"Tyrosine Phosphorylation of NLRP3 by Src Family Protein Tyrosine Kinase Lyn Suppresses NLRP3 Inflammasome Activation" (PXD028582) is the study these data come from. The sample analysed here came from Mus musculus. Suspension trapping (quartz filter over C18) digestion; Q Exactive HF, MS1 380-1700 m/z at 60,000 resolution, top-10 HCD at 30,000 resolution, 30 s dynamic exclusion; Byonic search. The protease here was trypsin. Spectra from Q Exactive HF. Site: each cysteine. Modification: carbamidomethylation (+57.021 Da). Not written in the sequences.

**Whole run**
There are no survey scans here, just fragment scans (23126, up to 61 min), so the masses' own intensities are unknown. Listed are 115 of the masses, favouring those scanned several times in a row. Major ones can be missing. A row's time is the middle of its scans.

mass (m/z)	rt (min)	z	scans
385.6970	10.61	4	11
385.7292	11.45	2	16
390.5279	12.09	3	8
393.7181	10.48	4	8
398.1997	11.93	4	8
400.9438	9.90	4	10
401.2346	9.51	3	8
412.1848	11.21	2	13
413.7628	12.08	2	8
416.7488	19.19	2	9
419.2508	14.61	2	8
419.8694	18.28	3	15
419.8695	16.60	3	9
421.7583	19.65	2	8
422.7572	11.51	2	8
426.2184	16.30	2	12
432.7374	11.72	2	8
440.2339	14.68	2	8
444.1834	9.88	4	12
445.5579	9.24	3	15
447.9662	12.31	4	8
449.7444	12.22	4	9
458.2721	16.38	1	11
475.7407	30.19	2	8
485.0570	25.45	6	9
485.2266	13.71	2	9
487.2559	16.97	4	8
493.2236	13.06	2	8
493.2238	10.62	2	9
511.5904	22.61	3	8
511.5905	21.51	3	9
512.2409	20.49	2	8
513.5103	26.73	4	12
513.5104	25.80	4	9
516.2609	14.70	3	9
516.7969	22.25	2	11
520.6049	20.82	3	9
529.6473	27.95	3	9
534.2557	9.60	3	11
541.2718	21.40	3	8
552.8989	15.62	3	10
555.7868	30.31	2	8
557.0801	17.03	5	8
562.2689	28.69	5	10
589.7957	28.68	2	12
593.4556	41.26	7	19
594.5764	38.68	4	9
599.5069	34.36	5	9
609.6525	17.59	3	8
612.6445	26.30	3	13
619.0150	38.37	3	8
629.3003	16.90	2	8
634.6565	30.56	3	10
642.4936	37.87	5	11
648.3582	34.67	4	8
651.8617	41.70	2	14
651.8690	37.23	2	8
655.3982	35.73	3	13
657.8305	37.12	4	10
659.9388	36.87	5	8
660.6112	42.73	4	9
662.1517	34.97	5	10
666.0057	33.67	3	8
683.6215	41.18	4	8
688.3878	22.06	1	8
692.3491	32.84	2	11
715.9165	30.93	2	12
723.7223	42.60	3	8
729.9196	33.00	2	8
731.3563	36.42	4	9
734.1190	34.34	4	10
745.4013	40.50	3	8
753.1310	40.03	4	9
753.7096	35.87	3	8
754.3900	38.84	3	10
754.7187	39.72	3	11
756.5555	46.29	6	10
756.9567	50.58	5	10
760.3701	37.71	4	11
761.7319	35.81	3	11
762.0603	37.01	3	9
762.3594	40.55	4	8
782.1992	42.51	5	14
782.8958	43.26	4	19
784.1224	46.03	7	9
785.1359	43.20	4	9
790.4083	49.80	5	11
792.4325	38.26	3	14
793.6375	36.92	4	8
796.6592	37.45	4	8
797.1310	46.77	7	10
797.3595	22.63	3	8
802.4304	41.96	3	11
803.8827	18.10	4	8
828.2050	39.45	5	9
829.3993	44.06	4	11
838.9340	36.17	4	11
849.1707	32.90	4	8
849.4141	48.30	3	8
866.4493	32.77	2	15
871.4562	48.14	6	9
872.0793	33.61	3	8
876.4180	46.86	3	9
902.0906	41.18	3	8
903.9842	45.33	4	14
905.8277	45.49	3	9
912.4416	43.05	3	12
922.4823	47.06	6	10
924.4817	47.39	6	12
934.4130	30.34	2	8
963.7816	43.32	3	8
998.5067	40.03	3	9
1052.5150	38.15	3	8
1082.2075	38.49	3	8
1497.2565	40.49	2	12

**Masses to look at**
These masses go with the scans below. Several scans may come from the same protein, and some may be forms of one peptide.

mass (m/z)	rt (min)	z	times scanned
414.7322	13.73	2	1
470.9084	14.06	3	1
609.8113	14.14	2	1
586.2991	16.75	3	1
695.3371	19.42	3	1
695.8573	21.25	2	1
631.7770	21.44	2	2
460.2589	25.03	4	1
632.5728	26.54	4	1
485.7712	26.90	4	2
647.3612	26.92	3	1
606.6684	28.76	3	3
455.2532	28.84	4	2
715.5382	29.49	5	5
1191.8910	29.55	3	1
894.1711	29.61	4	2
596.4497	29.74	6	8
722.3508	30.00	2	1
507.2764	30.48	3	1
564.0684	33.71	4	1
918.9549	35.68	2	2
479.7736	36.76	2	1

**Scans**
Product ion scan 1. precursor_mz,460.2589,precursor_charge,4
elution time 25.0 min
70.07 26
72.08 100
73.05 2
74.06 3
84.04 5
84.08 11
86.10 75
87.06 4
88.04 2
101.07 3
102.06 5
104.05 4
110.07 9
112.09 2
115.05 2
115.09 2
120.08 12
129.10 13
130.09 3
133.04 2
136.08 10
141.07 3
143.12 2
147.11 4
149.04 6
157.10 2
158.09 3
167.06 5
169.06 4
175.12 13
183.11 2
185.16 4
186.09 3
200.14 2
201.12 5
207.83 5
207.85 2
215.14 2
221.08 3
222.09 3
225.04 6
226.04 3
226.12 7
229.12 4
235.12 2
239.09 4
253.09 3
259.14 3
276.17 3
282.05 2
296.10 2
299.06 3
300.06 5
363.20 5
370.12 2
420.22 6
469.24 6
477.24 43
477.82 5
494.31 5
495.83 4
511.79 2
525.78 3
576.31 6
Putative peptide: LDKSQIHDIVLVGGSTR (prob. 99%)
Peak identities: [(72.08, "imm. V"), (74.06, "imm. T"), (84.04, "imm. Q-NH3"), (84.08, "imm. K-NH3"), (86.10, "imm. L/I"), (87.06, "int. GG-CO"), (88.04, "imm. D"), (101.07, "imm. Q"), (110.07, "imm. H"), (112.09, "imm. R-NH3"), (115.05, "int. GG"), (129.10, "int. VG-CO"), (157.10, "int. VG"), (158.09, "y1-NH3"), (175.12, "y1"), (201.12, "a2"), (229.12, "b2"), (253.09, "int. HD"), (259.14, "y2-NH3"), (276.17, "y2"), (363.20, "y3"), (420.22, "y4"), (469.24, "b8^2"), (477.24, "y5"), (525.78, "b9^2"), (576.31, "y6")]

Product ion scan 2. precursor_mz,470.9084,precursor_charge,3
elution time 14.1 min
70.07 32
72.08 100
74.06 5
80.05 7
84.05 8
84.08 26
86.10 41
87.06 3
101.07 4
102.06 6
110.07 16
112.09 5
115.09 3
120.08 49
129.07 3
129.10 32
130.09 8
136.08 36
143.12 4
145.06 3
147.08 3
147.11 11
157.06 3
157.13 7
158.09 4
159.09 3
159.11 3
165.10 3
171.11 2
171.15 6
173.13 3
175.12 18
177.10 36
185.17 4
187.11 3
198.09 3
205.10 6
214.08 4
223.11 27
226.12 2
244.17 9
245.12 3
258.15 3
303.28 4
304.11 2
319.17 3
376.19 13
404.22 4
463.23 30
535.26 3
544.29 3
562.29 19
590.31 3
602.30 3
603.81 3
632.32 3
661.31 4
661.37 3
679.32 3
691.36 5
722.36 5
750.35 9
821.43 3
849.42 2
Putative peptide: SSGGRPQPREDPK (prob. 90%)
Peak identities: [(70.07, "imm. P"), (74.06, "y1^2"), (84.05, "imm. E-H2O"), (84.08, "imm. K-NH3"), (101.07, "imm. Q"), (102.06, "imm. E"), (112.09, "imm. R-NH3"), (129.10, "y1-H2O"), (130.09, "y1-NH3"), (147.08, "a2"), (147.11, "y1"), (157.06, "b2-H2O"), (214.08, "b3-H2O"), (223.11, "b5^2"), (244.17, "y2"), (590.31, "y10^2"), (750.35, "b8-NH3")]

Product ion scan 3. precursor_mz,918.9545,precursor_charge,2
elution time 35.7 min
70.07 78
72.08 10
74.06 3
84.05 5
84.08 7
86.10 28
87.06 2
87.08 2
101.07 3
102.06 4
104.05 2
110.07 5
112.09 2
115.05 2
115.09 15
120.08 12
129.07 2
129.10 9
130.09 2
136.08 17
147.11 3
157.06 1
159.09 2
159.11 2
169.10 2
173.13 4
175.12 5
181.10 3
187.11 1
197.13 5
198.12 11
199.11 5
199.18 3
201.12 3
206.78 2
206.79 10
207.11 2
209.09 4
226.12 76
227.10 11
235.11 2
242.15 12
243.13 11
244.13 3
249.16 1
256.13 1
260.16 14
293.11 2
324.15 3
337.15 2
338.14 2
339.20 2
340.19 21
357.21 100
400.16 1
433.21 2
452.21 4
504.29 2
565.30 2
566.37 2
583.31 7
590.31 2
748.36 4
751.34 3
Putative peptide: SFLREDTLYEPEPQI (prob. 90%)
Peak identities: [(70.07, "imm. P"), (74.06, "imm. T"), (84.05, "imm. E-H2O"), (86.10, "imm. L/I"), (101.07, "imm. Q"), (102.06, "imm. E"), (112.09, "imm. R-NH3"), (120.08, "imm. F"), (136.08, "imm. Y"), (198.12, "int. PQ-CO"), (199.11, "int. EP-CO"), (207.11, "a2"), (209.09, "int. EP-H2O"), (226.12, "int. PQ"), (227.10, "int. EP"), (235.11, "b2"), (242.15, "y2-H2O"), (243.13, "y2-NH3"), (260.16, "y2"), (293.11, "int. YE"), (324.15, "int. PEP"), (339.20, "y3-H2O"), (340.19, "y3-NH3"), (357.21, "y3"), (452.21, "int. PEPQ"), (504.29, "b4"), (565.30, "y5-H2O"), (583.31, "y5"), (748.36, "b6")]

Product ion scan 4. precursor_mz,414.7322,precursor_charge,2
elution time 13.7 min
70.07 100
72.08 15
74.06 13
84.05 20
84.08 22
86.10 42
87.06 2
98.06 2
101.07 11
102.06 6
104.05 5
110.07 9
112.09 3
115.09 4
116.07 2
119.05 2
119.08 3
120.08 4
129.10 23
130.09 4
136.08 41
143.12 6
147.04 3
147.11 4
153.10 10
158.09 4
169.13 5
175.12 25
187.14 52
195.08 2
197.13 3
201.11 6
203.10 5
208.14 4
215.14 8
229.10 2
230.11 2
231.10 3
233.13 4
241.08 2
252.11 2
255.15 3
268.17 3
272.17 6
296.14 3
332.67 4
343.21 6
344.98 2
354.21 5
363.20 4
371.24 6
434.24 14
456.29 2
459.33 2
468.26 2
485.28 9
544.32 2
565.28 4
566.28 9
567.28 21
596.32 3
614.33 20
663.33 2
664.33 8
Putative peptide: TLENPVR (prob. 95%)
Peak identities: [(70.07, "imm. P"), (72.08, "imm. V"), (74.06, "a1"), (84.05, "imm. E-H2O"), (86.10, "imm. L/I"), (87.06, "imm. N"), (102.06, "imm. E"), (112.09, "imm. R-NH3"), (158.09, "y1-NH3"), (175.12, "y1"), (187.14, "a2"), (197.13, "b2-H2O"), (215.14, "b2"), (354.21, "y3-NH3"), (371.24, "y3"), (468.26, "y4-NH3"), (485.28, "y4"), (596.32, "y5-H2O"), (614.33, "y5")]

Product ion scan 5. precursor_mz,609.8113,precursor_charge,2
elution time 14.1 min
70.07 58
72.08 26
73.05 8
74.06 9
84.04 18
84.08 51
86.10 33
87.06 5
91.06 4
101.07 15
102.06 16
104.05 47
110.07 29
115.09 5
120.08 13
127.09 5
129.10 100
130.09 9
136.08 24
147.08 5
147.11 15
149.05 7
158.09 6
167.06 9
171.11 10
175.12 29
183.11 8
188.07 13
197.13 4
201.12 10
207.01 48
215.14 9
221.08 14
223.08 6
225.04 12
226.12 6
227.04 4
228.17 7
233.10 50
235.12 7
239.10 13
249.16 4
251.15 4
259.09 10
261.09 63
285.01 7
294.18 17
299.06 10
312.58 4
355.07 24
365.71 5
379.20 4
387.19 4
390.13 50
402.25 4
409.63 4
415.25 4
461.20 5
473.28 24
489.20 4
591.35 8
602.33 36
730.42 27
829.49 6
Putative peptide: MEEVKEANIR (prob. 99%)
Peak identities: [(72.08, "imm. V"), (84.04, "imm. E-H2O"), (84.08, "imm. K-NH3"), (86.10, "imm. L/I"), (87.06, "imm. N"), (102.06, "imm. E"), (104.05, "imm. M"), (158.09, "y1-NH3"), (175.12, "y1"), (233.10, "a2"), (261.09, "b2"), (365.71, "y6^2"), (390.13, "b3"), (402.25, "y3"), (415.25, "y7^2"), (461.20, "a4"), (473.28, "y4"), (489.20, "b4"), (602.33, "y5"), (730.42, "y6"), (829.49, "y7")]

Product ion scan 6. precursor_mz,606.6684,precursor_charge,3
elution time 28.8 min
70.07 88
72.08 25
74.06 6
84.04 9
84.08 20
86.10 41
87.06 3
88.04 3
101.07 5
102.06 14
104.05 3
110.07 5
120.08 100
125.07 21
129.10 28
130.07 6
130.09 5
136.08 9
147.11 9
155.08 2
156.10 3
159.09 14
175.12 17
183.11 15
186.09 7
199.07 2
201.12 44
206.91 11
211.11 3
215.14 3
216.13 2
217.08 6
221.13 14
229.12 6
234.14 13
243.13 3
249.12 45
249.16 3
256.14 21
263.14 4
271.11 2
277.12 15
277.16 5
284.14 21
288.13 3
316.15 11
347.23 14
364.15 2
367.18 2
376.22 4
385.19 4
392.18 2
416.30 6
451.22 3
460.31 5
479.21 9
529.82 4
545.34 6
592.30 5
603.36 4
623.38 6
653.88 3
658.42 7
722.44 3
Putative peptide: EVPWTFGGGTKLEIKR (prob. 99%)
Peak identities: [(70.07, "imm. P"), (72.08, "imm. V"), (74.06, "imm. T"), (84.04, "imm. E-H2O"), (84.08, "imm. K-NH3"), (86.10, "imm. L/I"), (102.06, "a1"), (120.08, "imm. F"), (159.09, "imm. W"), (175.12, "y1"), (201.12, "a2"), (211.11, "b2-H2O"), (215.14, "int. LE-CO"), (221.13, "int. TF-CO"), (229.12, "b2"), (243.13, "int. LE"), (249.12, "int. TF"), (256.14, "int. PW-CO"), (284.14, "int. PW"), (288.13, "int. WT"), (367.18, "int. PWT-H2O"), (385.19, "int. PWT"), (416.30, "y3"), (529.82, "y10^2"), (545.34, "y4"), (603.36, "y11^2"), (653.88, "y12^2"), (658.42, "y5")]

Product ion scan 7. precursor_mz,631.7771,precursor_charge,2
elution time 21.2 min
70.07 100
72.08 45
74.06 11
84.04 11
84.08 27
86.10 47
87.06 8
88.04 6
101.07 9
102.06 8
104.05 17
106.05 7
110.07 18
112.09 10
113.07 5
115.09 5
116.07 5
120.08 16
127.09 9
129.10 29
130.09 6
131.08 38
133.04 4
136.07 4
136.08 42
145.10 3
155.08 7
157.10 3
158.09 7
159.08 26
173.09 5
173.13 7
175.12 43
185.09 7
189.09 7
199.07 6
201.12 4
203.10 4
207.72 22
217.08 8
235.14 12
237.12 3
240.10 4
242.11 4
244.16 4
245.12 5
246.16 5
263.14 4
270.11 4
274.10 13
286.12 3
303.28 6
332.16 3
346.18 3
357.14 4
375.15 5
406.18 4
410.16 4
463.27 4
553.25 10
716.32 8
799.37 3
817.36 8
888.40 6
Putative peptide: SADSAVYYCAR (prob. 95%)
Peak identities: [(72.08, "imm. V"), (88.04, "imm. D"), (112.09, "imm. R-NH3"), (131.08, "a2"), (133.04, "imm. C(cam)"), (136.08, "imm. Y"), (158.09, "y1-NH3"), (159.08, "b2"), (175.12, "y1"), (246.16, "y2"), (274.10, "b3"), (406.18, "y3")]

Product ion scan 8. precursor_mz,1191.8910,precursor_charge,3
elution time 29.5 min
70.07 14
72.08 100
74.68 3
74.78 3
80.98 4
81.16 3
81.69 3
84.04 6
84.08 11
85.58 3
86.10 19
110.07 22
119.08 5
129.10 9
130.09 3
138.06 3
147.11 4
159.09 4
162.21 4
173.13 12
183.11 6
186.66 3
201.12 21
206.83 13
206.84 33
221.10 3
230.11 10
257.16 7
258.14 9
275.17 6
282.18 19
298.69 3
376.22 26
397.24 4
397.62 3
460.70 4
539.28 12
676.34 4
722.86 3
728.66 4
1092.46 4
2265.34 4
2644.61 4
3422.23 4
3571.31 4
Putative peptide: LSVPTSEWQRGDVFTCSVM[Oxidation]HEALHNHYTQK (prob. 60%)
Peak identities: [(70.07, "imm. P"), (72.08, "imm. V"), (84.04, "imm. E-H2O"), (84.08, "imm. K-NH3"), (86.10, "imm. L/I"), (110.07, "imm. H"), (129.10, "y1-H2O"), (130.09, "y1-NH3"), (147.11, "y1"), (159.09, "imm. W"), (173.13, "a2"), (183.11, "b2-H2O"), (201.12, "b2"), (230.11, "int. TQ"), (257.16, "y2-H2O"), (258.14, "y2-NH3"), (275.17, "y2"), (282.18, "b3-H2O"), (376.22, "y3"), (397.24, "b4"), (539.28, "y4"), (676.34, "y5")]

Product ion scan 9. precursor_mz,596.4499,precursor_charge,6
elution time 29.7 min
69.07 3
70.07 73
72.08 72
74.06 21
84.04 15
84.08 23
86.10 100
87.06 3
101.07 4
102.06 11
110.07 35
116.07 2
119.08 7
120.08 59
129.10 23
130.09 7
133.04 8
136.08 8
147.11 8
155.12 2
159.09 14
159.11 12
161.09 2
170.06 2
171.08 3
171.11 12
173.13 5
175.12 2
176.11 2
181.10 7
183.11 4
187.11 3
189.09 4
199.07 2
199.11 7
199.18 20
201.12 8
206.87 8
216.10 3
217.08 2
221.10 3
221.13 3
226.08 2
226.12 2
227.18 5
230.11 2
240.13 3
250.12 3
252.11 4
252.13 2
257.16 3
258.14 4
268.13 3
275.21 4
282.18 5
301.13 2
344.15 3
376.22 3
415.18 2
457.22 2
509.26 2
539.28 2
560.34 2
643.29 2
Putative peptide: LSVPTSEWQRGDVFTCSVM[Oxidation]HEALHNHYTQK (prob. 60%)
Peak identities: [(70.07, "imm. P"), (72.08, "imm. V"), (74.06, "y1^2"), (84.04, "imm. E-H2O"), (84.08, "imm. K-NH3"), (86.10, "imm. L/I"), (87.06, "imm. N"), (101.07, "imm. Q"), (102.06, "imm. E"), (110.07, "imm. H"), (120.08, "imm. F"), (129.10, "y1-H2O"), (130.09, "y1-NH3"), (133.04, "imm. C(cam)"), (136.08, "imm. Y"), (147.11, "y1"), (159.09, "imm. W"), (159.11, "int. SV-CO"), (161.09, "int. TS-CO"), (171.08, "int. TS-H2O"), (171.11, "int. PT-CO"), (173.13, "a2"), (181.10, "int. PT-H2O"), (183.11, "b2-H2O"), (187.11, "int. SV"), (189.09, "int. TS"), (199.07, "int. SE-H2O"), (199.11, "int. PT"), (201.12, "b2"), (217.08, "int. SE"), (226.12, "y5^3"), (230.11, "int. TQ"), (252.11, "int. HN"), (257.16, "y2-H2O"), (258.14, "y2-NH3"), (282.18, "b3-H2O"), (301.13, "int. HY"), (376.22, "y3"), (415.18, "int. PTSE"), (457.22, "int. QRGD"), (539.28, "y4")]

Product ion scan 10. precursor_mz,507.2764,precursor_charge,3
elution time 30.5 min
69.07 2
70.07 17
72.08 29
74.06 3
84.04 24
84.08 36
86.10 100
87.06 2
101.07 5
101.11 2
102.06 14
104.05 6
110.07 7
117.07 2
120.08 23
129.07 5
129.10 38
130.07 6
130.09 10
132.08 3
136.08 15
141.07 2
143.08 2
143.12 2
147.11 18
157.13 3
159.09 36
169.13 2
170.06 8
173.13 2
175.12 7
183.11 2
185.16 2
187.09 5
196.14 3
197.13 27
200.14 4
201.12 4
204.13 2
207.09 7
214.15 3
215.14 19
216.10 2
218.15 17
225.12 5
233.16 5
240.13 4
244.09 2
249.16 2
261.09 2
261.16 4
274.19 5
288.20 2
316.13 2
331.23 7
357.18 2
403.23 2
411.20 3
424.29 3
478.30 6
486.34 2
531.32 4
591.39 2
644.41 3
Putative peptide: ELWEKDQLFIAK (prob. 90%)
Peak identities: [(74.06, "y1^2"), (84.04, "imm. E-H2O"), (84.08, "imm. K-NH3"), (86.10, "imm. L/I"), (101.07, "imm. Q"), (101.11, "imm. K"), (102.06, "a1"), (120.08, "imm. F"), (129.10, "y1-H2O"), (130.09, "y1-NH3"), (147.11, "y1"), (159.09, "imm. W"), (200.14, "y2-H2O"), (201.12, "y2-NH3"), (215.14, "a2"), (218.15, "y2"), (225.12, "b2-H2O"), (233.16, "int. LF-CO"), (244.09, "int. DQ"), (261.16, "int. LF"), (316.13, "int. WE"), (331.23, "y3"), (357.18, "int. DQL"), (411.20, "b3-H2O"), (478.30, "y4"), (591.39, "y5")]

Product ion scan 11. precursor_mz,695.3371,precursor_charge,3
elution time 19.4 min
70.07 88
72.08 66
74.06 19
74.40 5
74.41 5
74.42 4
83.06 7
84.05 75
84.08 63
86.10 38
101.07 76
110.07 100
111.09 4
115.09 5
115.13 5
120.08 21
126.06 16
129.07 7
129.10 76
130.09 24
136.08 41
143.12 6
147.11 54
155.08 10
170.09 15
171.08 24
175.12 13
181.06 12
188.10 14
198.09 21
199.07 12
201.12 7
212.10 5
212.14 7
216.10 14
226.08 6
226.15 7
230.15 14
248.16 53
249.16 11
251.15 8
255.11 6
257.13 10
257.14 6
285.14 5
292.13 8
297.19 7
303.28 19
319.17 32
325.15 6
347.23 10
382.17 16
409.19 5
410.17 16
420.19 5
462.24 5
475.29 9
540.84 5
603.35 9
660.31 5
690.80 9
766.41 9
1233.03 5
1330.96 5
Putative peptide: QSGPGLHNQDHFYQQVTK (prob. 90%)
Peak identities: [(70.07, "imm. P"), (72.08, "imm. V"), (74.06, "y1^2"), (84.05, "imm. Q-NH3"), (84.08, "imm. K-NH3"), (86.10, "imm. L/I"), (101.07, "a1"), (110.07, "imm. H"), (120.08, "imm. F"), (129.10, "y1-H2O"), (130.09, "y1-NH3"), (136.08, "imm. Y"), (147.11, "y1"), (155.08, "int. GP"), (188.10, "a2"), (198.09, "b2-H2O"), (199.07, "b2-NH3"), (201.12, "int. VT"), (212.10, "int. GPG"), (216.10, "b2"), (230.15, "y2-H2O"), (248.16, "y2"), (251.15, "int. LH"), (255.11, "b3-H2O"), (257.13, "int. QQ"), (257.14, "int. HF-CO"), (285.14, "int. HF"), (292.13, "int. YQ"), (347.23, "y3"), (409.19, "b5-H2O"), (410.17, "b5-NH3"), (475.29, "y4"), (603.35, "y5"), (660.31, "b7-NH3"), (766.41, "y6")]

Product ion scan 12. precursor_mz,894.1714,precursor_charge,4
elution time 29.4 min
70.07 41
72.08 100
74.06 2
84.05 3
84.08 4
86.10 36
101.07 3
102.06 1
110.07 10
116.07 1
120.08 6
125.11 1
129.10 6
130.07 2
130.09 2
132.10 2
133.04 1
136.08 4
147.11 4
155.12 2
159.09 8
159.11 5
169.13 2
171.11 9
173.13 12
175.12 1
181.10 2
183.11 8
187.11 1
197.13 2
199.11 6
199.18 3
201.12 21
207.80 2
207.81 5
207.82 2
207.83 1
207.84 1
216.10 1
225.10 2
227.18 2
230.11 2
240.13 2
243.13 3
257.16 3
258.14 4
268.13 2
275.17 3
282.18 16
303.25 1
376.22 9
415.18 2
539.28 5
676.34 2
Putative peptide: LSVPTSEWQRGDVFTCSVM[Oxidation]HEALHNHYTQK (prob. 60%)
Peak identities: [(70.07, "imm. P"), (72.08, "imm. V"), (74.06, "y1^2"), (84.05, "imm. E-H2O"), (84.08, "imm. K-NH3"), (86.10, "imm. L/I"), (101.07, "imm. Q"), (102.06, "imm. E"), (110.07, "imm. H"), (120.08, "imm. F"), (129.10, "y1-H2O"), (130.09, "y1-NH3"), (133.04, "imm. C(cam)"), (136.08, "imm. Y"), (147.11, "y1"), (159.09, "imm. W"), (159.11, "int. SV-CO"), (169.13, "int. VP-CO"), (171.11, "int. PT-CO"), (173.13, "a2"), (181.10, "int. PT-H2O"), (183.11, "b2-H2O"), (187.11, "int. SV"), (197.13, "int. VP"), (199.11, "int. PT"), (201.12, "b2"), (230.11, "int. TQ"), (257.16, "y2-H2O"), (258.14, "y2-NH3"), (275.17, "y2"), (282.18, "b3-H2O"), (376.22, "y3"), (415.18, "int. PTSE"), (539.28, "y4"), (676.34, "y5")]

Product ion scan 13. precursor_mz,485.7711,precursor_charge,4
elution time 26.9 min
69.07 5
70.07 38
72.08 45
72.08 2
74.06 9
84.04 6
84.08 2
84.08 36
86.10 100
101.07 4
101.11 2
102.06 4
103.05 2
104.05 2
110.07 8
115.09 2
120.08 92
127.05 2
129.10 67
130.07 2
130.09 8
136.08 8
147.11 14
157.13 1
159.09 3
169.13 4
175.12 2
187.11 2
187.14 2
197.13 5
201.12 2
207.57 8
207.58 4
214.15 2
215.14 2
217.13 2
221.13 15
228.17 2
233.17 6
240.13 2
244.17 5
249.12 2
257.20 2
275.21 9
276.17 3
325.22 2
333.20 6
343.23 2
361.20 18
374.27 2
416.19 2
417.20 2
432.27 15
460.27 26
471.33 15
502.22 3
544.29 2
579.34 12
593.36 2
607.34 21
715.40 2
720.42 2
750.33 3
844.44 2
Putative peptide: RGFVFITFKEEDPVKK (prob. 99%)
Peak identities: [(70.07, "imm. P"), (72.08, "imm. V"), (74.06, "y1^2"), (84.04, "imm. E-H2O"), (84.08, "imm. K-NH3"), (86.10, "imm. L/I"), (101.11, "imm. K"), (102.06, "imm. E"), (120.08, "imm. F"), (129.10, "y1-H2O"), (130.09, "y1-NH3"), (147.11, "y1"), (169.13, "int. PV-CO"), (187.14, "int. IT-CO"), (197.13, "int. PV"), (215.14, "int. IT"), (221.13, "int. TF-CO"), (228.17, "int. VK"), (249.12, "int. TF"), (257.20, "y2-H2O"), (275.21, "y2"), (276.17, "int. FK"), (325.22, "int. PVK"), (333.20, "a3"), (361.20, "b3"), (374.27, "y3"), (432.27, "a4"), (460.27, "b4"), (471.33, "y4"), (502.22, "int. KEED"), (579.34, "a5"), (607.34, "b5"), (715.40, "y6"), (720.42, "b6"), (844.44, "y7")]

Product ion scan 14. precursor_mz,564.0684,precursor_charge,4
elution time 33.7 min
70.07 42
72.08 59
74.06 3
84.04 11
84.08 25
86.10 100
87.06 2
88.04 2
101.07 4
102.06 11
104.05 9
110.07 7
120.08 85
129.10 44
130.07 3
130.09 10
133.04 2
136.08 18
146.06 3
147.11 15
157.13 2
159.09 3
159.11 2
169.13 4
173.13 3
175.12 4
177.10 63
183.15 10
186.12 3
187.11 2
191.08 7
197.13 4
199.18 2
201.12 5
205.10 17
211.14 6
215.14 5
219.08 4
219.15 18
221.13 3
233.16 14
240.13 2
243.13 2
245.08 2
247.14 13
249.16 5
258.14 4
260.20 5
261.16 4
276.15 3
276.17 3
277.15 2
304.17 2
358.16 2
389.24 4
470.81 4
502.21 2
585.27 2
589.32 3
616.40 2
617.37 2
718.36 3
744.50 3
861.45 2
Putative peptide: GFVFITFKEEDPVKKVLEK (prob. 99%)
Peak identities: [(70.07, "imm. P"), (72.08, "imm. V"), (74.06, "y1^2"), (84.04, "imm. E-H2O"), (84.08, "imm. K-NH3"), (86.10, "imm. L/I"), (88.04, "imm. D"), (102.06, "imm. E"), (120.08, "imm. F"), (129.10, "y1-H2O"), (130.09, "y1-NH3"), (147.11, "y1"), (169.13, "int. PV-CO"), (177.10, "a2"), (197.13, "int. PV"), (205.10, "b2"), (215.14, "int. IT"), (219.15, "int. FV-CO"), (233.16, "int. FI-CO"), (243.13, "int. LE"), (245.08, "int. ED"), (247.14, "int. FV"), (258.14, "y2-H2O"), (261.16, "int. FI"), (276.15, "y2"), (276.17, "a3"), (304.17, "b3"), (389.24, "y3"), (470.81, "y8^2"), (502.21, "int. KEED"), (589.32, "b15^3"), (616.40, "y5"), (744.50, "y6")]

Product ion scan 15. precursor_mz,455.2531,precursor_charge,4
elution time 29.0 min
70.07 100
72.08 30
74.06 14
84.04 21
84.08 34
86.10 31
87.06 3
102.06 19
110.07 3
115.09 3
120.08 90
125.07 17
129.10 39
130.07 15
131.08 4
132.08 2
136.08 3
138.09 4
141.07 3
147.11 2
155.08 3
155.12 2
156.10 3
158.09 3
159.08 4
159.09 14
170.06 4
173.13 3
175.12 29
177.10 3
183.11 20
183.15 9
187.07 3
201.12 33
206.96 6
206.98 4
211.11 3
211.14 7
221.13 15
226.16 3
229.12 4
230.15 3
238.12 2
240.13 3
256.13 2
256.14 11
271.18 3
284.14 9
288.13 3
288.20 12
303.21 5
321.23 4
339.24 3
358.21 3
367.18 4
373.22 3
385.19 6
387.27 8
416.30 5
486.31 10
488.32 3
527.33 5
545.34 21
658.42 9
Same neutral mass as scan 6, at another charge and at about the same time. The peaks in common include scan 6's b2, y1, y3, y4 and y5.
Putative peptide: EVPWTFGGGTKLEIKR (prob. 90%)
Peak identities: [(70.07, "imm. P"), (72.08, "imm. V"), (74.06, "imm. T"), (84.04, "imm. E-H2O"), (84.08, "imm. K-NH3"), (86.10, "imm. L/I"), (102.06, "a1"), (120.08, "imm. F"), (131.08, "int. GT-CO"), (141.07, "int. GT-H2O"), (158.09, "y1-NH3"), (159.08, "int. GT"), (159.09, "imm. W"), (175.12, "y1"), (201.12, "a2"), (211.11, "b2-H2O"), (229.12, "b2"), (230.15, "int. TK"), (256.14, "int. PW-CO"), (284.14, "int. PW"), (288.13, "int. WT"), (303.21, "y2"), (367.18, "int. PWT-H2O"), (385.19, "int. PWT"), (416.30, "y3"), (527.33, "y4-H2O"), (545.34, "y4"), (658.42, "y5")]

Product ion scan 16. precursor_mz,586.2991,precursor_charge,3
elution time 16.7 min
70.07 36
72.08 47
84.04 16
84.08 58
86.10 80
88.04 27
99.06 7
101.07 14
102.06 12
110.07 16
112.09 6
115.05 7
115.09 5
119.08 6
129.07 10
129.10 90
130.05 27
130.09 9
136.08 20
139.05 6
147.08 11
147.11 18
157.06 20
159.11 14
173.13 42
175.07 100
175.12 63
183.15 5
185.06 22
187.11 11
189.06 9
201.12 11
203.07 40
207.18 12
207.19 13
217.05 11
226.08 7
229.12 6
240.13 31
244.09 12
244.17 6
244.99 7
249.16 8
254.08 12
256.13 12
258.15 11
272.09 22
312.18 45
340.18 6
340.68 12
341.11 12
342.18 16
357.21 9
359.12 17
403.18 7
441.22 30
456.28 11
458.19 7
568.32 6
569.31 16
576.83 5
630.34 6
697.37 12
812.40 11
Putative peptide: DSSSVEKVLDQKEHR (prob. 99%)
Peak identities: [(72.08, "imm. V"), (84.04, "imm. E-H2O"), (84.08, "imm. K-NH3"), (86.10, "imm. L/I"), (88.04, "a1"), (101.07, "imm. Q"), (102.06, "imm. E"), (110.07, "imm. H"), (112.09, "imm. R-NH3"), (159.11, "int. SV-CO"), (175.07, "a2"), (175.12, "y1"), (185.06, "b2-H2O"), (187.11, "int. SV"), (201.12, "int. VE-CO"), (203.07, "b2"), (229.12, "int. VE"), (240.13, "int. EK-H2O"), (244.09, "int. DQ"), (258.15, "int. EK"), (272.09, "b3-H2O"), (312.18, "y2"), (340.18, "y5-H2O^2"), (340.68, "y5-NH3^2"), (357.21, "int. VEK"), (359.12, "b4-H2O"), (403.18, "int. SSVE"), (441.22, "y3"), (456.28, "int. VEKV"), (458.19, "b5-H2O"), (568.32, "y9-NH3^2"), (569.31, "y4"), (576.83, "y9^2"), (697.37, "y5"), (812.40, "y6")]

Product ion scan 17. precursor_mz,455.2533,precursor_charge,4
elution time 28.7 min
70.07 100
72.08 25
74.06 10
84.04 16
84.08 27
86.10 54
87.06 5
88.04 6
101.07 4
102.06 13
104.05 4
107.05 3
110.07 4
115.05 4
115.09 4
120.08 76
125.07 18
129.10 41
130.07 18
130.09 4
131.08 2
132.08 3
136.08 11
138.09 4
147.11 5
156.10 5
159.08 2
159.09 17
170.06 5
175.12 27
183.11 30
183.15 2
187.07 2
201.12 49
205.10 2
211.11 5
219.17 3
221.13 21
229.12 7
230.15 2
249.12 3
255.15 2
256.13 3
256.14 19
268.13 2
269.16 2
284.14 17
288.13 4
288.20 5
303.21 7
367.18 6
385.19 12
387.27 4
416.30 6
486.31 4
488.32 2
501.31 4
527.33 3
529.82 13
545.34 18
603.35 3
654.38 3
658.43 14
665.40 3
The same neutral mass as scan 6, at another charge and at about the same time. The peaks in common include that scan's b2, y1, y3, y4, y5, y10^2 and y11^2.
Putative peptide: EVPWTFGGGTKLEIKR (prob. 99%)
Peak identities: [(70.07, "imm. P"), (72.08, "imm. V"), (74.06, "imm. T"), (84.04, "imm. E-H2O"), (84.08, "imm. K-NH3"), (86.10, "imm. L/I"), (87.06, "int. GG-CO"), (102.06, "a1"), (115.05, "int. GG"), (120.08, "imm. F"), (131.08, "int. GT-CO"), (159.08, "int. GT"), (159.09, "imm. W"), (175.12, "y1"), (201.12, "a2"), (205.10, "int. FG"), (211.11, "b2-H2O"), (221.13, "int. TF-CO"), (229.12, "b2"), (230.15, "int. TK"), (249.12, "int. TF"), (256.14, "int. PW-CO"), (284.14, "int. PW"), (288.13, "int. WT"), (303.21, "y2"), (367.18, "int. PWT-H2O"), (385.19, "int. PWT"), (416.30, "y3"), (501.31, "y9^2"), (527.33, "y4-H2O"), (529.82, "y10^2"), (545.34, "y4"), (603.35, "y11^2"), (658.43, "y5")]

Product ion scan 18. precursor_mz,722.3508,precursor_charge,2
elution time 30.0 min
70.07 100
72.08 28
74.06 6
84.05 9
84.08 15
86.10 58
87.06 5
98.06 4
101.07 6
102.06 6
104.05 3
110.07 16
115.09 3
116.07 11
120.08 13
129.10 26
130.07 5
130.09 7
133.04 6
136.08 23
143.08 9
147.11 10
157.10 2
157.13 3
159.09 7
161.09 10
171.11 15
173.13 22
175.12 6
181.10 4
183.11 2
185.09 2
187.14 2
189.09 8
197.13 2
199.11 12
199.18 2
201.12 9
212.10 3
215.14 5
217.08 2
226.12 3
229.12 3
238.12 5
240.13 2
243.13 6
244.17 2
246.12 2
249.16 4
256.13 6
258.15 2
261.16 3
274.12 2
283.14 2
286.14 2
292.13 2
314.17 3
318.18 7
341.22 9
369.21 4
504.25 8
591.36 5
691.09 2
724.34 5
Putative peptide: STPTGLYGYWGNK (prob. 99%)
Peak identities: [(70.07, "imm. P"), (74.06, "imm. T"), (84.08, "imm. K-NH3"), (86.10, "imm. L/I"), (87.06, "imm. N"), (129.10, "y1-H2O"), (130.09, "y1-NH3"), (136.08, "imm. Y"), (147.11, "y1"), (159.09, "imm. W"), (161.09, "a2"), (171.11, "int. GL"), (181.10, "int. TP-H2O"), (189.09, "b2"), (199.11, "int. TP"), (238.12, "int. PTG-H2O"), (256.13, "int. PTG"), (258.15, "a3"), (261.16, "y2"), (286.14, "b3"), (318.18, "y3"), (369.21, "int. PTGL"), (504.25, "y4"), (724.34, "y6")]

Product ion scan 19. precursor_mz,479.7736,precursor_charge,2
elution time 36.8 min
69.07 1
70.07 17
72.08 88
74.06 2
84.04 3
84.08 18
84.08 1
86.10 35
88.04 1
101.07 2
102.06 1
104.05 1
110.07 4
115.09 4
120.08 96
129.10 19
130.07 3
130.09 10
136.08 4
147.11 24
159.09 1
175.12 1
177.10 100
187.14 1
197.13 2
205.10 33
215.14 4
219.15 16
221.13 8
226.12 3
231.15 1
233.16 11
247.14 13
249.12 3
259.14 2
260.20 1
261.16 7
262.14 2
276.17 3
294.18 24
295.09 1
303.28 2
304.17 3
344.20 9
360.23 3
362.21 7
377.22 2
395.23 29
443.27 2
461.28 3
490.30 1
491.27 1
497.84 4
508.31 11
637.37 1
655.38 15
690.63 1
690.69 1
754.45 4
Compared with scan 14, the neutral mass is about 1294.71 Da lighter. Shared peaks include that scan's b2, b3 and y1.
Putative peptide: GFVFITFK (prob. 99%)
Peak identities: [(72.08, "imm. V"), (74.06, "imm. T"), (84.08, "imm. K-NH3"), (86.10, "imm. L/I"), (120.08, "imm. F"), (129.10, "y1-H2O"), (130.09, "y1-NH3"), (147.11, "y1"), (177.10, "a2"), (187.14, "int. IT-CO"), (197.13, "int. IT-H2O"), (205.10, "b2"), (215.14, "int. IT"), (219.15, "int. FV-CO"), (221.13, "int. TF-CO"), (233.16, "int. FI-CO"), (247.14, "int. FV"), (249.12, "int. TF"), (261.16, "int. FI"), (276.17, "a3"), (294.18, "y2"), (304.17, "b3"), (344.20, "int. FIT-H2O"), (360.23, "int. VFI"), (362.21, "int. FIT"), (377.22, "y3-H2O"), (395.23, "y3"), (461.28, "int. VFIT"), (490.30, "y4-H2O"), (508.31, "y4"), (637.37, "y5-H2O"), (655.38, "y5"), (754.45, "y6")]

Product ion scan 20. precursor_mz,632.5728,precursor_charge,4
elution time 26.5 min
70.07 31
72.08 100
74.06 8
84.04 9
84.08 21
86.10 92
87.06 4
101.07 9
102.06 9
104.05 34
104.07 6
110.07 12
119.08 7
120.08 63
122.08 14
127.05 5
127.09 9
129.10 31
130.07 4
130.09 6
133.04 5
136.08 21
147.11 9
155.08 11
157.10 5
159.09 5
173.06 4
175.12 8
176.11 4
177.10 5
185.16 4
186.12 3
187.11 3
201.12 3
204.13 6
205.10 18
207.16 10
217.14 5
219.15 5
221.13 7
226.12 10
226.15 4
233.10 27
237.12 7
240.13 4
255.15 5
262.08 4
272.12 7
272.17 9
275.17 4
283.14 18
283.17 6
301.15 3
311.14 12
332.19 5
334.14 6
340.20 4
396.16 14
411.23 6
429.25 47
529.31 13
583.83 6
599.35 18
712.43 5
Putative peptide: GPKGPEEKKDCEVVMMIGLPGAGK (prob. 90%)
Peak identities: [(70.07, "imm. P"), (72.08, "imm. V"), (74.06, "y1^2"), (84.04, "imm. E-H2O"), (84.08, "imm. K-NH3"), (86.10, "imm. L/I"), (102.06, "imm. E"), (104.05, "imm. M"), (127.09, "a2"), (129.10, "y1-H2O"), (130.09, "y1-NH3"), (133.04, "imm. C(cam)"), (147.11, "y1"), (155.08, "b2"), (186.12, "y2-H2O"), (187.11, "y2-NH3"), (204.13, "y2"), (226.12, "int. PGA"), (226.15, "int. PK"), (275.17, "y3"), (283.17, "b3"), (332.19, "y4"), (340.20, "b4"), (429.25, "y5"), (599.35, "y7"), (712.43, "y8")]

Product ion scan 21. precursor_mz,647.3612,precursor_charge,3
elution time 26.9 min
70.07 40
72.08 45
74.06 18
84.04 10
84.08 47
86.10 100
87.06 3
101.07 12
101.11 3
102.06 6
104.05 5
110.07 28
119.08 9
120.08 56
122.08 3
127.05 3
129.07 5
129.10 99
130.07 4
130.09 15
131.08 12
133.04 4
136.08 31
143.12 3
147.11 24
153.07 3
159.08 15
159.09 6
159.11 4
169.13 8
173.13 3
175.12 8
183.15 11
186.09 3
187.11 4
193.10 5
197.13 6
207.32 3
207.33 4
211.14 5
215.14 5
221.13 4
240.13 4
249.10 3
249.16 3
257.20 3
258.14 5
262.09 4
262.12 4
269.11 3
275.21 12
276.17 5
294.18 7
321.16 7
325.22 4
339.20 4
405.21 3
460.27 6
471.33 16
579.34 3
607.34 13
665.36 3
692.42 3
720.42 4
Same neutral mass as scan 13, at another charge and at about the same time. Shared peaks include that scan's b4, b5, b6, y1, y1^2, y2 and y4.
Putative peptide: RGFVFITFKEEDPVKK (prob. 90%)
Peak identities: [(70.07, "imm. P"), (72.08, "imm. V"), (74.06, "y1^2"), (84.04, "imm. E-H2O"), (84.08, "imm. K-NH3"), (86.10, "imm. L/I"), (101.11, "imm. K"), (102.06, "imm. E"), (120.08, "imm. F"), (129.10, "y1-H2O"), (130.09, "y1-NH3"), (147.11, "y1"), (169.13, "int. PV-CO"), (197.13, "int. PV"), (215.14, "int. IT"), (240.13, "int. KE-H2O"), (257.20, "y2-H2O"), (258.14, "int. KE"), (275.21, "y2"), (276.17, "int. FK"), (325.22, "int. PVK"), (405.21, "int. FKE"), (460.27, "b4"), (471.33, "y4"), (579.34, "a5"), (607.34, "b5"), (692.42, "a6"), (720.42, "b6")]

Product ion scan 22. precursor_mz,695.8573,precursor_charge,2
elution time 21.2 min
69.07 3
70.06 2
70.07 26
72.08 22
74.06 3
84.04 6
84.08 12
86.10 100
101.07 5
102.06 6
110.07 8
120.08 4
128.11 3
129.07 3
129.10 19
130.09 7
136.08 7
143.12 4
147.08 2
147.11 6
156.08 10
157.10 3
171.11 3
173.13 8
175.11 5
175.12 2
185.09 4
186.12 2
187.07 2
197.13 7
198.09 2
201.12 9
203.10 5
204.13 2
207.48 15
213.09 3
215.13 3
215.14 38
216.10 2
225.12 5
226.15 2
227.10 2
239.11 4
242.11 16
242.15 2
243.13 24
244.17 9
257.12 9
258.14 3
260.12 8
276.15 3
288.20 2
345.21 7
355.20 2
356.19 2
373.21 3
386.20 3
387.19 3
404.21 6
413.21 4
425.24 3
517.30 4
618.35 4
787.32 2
Putative peptide: ELISSQDTLQEK (prob. 99%)
Peak identities: [(74.06, "imm. T"), (84.04, "imm. E-H2O"), (84.08, "imm. K-NH3"), (86.10, "imm. L/I"), (101.07, "imm. Q"), (102.06, "a1"), (129.10, "y1-H2O"), (130.09, "y1-NH3"), (147.11, "y1"), (173.13, "int. IS-CO"), (198.09, "int. SQ-H2O"), (201.12, "int. IS"), (215.14, "a2"), (216.10, "int. SQ"), (225.12, "b2-H2O"), (242.15, "int. LQ"), (243.13, "b2"), (258.14, "y2-H2O"), (276.15, "y2"), (386.20, "y3-H2O"), (387.19, "y3-NH3"), (404.21, "y3"), (425.24, "b4-H2O"), (517.30, "y4"), (618.35, "y5")]

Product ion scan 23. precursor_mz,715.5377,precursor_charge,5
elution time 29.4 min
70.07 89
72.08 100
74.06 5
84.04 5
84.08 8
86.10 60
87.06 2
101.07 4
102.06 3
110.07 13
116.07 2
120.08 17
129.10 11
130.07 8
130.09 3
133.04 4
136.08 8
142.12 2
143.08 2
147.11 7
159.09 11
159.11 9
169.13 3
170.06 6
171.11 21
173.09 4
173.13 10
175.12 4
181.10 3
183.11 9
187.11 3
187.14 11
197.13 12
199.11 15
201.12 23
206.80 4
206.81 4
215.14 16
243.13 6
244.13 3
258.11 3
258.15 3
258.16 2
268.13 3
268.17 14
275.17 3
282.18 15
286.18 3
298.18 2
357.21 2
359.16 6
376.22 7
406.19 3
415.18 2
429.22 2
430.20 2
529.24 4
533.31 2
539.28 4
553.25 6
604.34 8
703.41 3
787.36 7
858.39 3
Putative peptide: LSVPTSEWQRGDVFTCSVM[Oxidation]HEALHNHYTQK (prob. 60%)
Peak identities: [(70.07, "imm. P"), (72.08, "imm. V"), (74.06, "y1^2"), (84.04, "imm. E-H2O"), (84.08, "imm. K-NH3"), (86.10, "imm. L/I"), (87.06, "imm. N"), (101.07, "imm. Q"), (102.06, "imm. E"), (110.07, "imm. H"), (120.08, "imm. F"), (129.10, "y1-H2O"), (130.09, "y1-NH3"), (133.04, "imm. C(cam)"), (136.08, "imm. Y"), (147.11, "y1"), (159.09, "imm. W"), (159.11, "int. SV-CO"), (169.13, "int. VP-CO"), (171.11, "int. PT-CO"), (173.13, "a2"), (181.10, "int. PT-H2O"), (183.11, "b2-H2O"), (187.11, "int. SV"), (197.13, "int. VP"), (199.11, "int. PT"), (201.12, "b2"), (258.15, "y2-NH3"), (275.17, "y2"), (282.18, "b3-H2O"), (298.18, "int. VPT"), (376.22, "y3"), (415.18, "int. PTSE"), (539.28, "y4")]

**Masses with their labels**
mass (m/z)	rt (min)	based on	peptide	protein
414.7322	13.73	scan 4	TLENPVR	Sec16a
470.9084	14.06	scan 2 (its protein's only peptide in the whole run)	SSGGRPQPREDPK	Clic5 (rests on one peptide)
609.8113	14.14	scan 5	MEEVKEANIR	Parp1
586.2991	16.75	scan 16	DSSSVEKVLDQKEHR	Hnrnpab
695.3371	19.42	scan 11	QSGPGLHNQDHFYQQVTK	Sec16a
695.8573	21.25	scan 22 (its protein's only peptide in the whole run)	ELISSQDTLQEK	Cd72 (rests on one peptide)
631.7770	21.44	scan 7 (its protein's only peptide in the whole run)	SADSAVYYCAR	Monoclonal anti-idiotypic Schistosoma japonicum antibody NP30 heavy chain variable region (Q9GYZ2) (rests on one peptide)
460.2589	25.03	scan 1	LDKSQIHDIVLVGGSTR	Hspa8
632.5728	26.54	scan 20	GPKGPEEKKDCEVVMMIGLPGAGK	Hnrnpu
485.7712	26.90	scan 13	RGFVFITFKEEDPVKK	Hnrnpab
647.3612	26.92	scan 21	RGFVFITFKEEDPVKK	Hnrnpab
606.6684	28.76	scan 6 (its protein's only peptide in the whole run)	EVPWTFGGGTKLEIKR	25E2 (rests on one peptide)
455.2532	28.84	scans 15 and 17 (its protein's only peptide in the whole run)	EVPWTFGGGTKLEIKR	25E2 (rests on one peptide)
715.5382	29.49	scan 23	LSVPTSEWQRGDVFTCSVM[Oxidation]HEALHNHYTQK (uncertain)	-
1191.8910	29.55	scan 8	LSVPTSEWQRGDVFTCSVM[Oxidation]HEALHNHYTQK (uncertain)	-
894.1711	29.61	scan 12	LSVPTSEWQRGDVFTCSVM[Oxidation]HEALHNHYTQK (uncertain)	-
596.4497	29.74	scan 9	LSVPTSEWQRGDVFTCSVM[Oxidation]HEALHNHYTQK (uncertain)	-
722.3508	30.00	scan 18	STPTGLYGYWGNK	Inpp5k
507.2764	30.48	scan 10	ELWEKDQLFIAK	Inpp5k
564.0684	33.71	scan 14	GFVFITFKEEDPVKKVLEK	Hnrnpab
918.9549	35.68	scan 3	SFLREDTLYEPEPQI	Inpp5k
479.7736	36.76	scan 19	GFVFITFK	Hnrnpab

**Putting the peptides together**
- Scans 3, 10 and 18: 3 peptides of Inositol polyphosphate 5-phosphatase K (Inpp5k, Q8C5L6). These scans cover residues 135-147, 234-245 and 454-468 of its 468 residues.
- Scans 4 and 11: 2 peptides of Protein transport protein Sec16A (Sec16a, E9QAT4). These scans cover residues 1019-1025 and 1047-1064 of its 2357 residues.
- Scans 13, 14, 16, 19 and 21: 4 peptides of Heterogeneous nuclear ribonucleoprotein A/B (Hnrnpab, Q99020). These scans cover residues 125-139 and 200-219 of its 285 residues.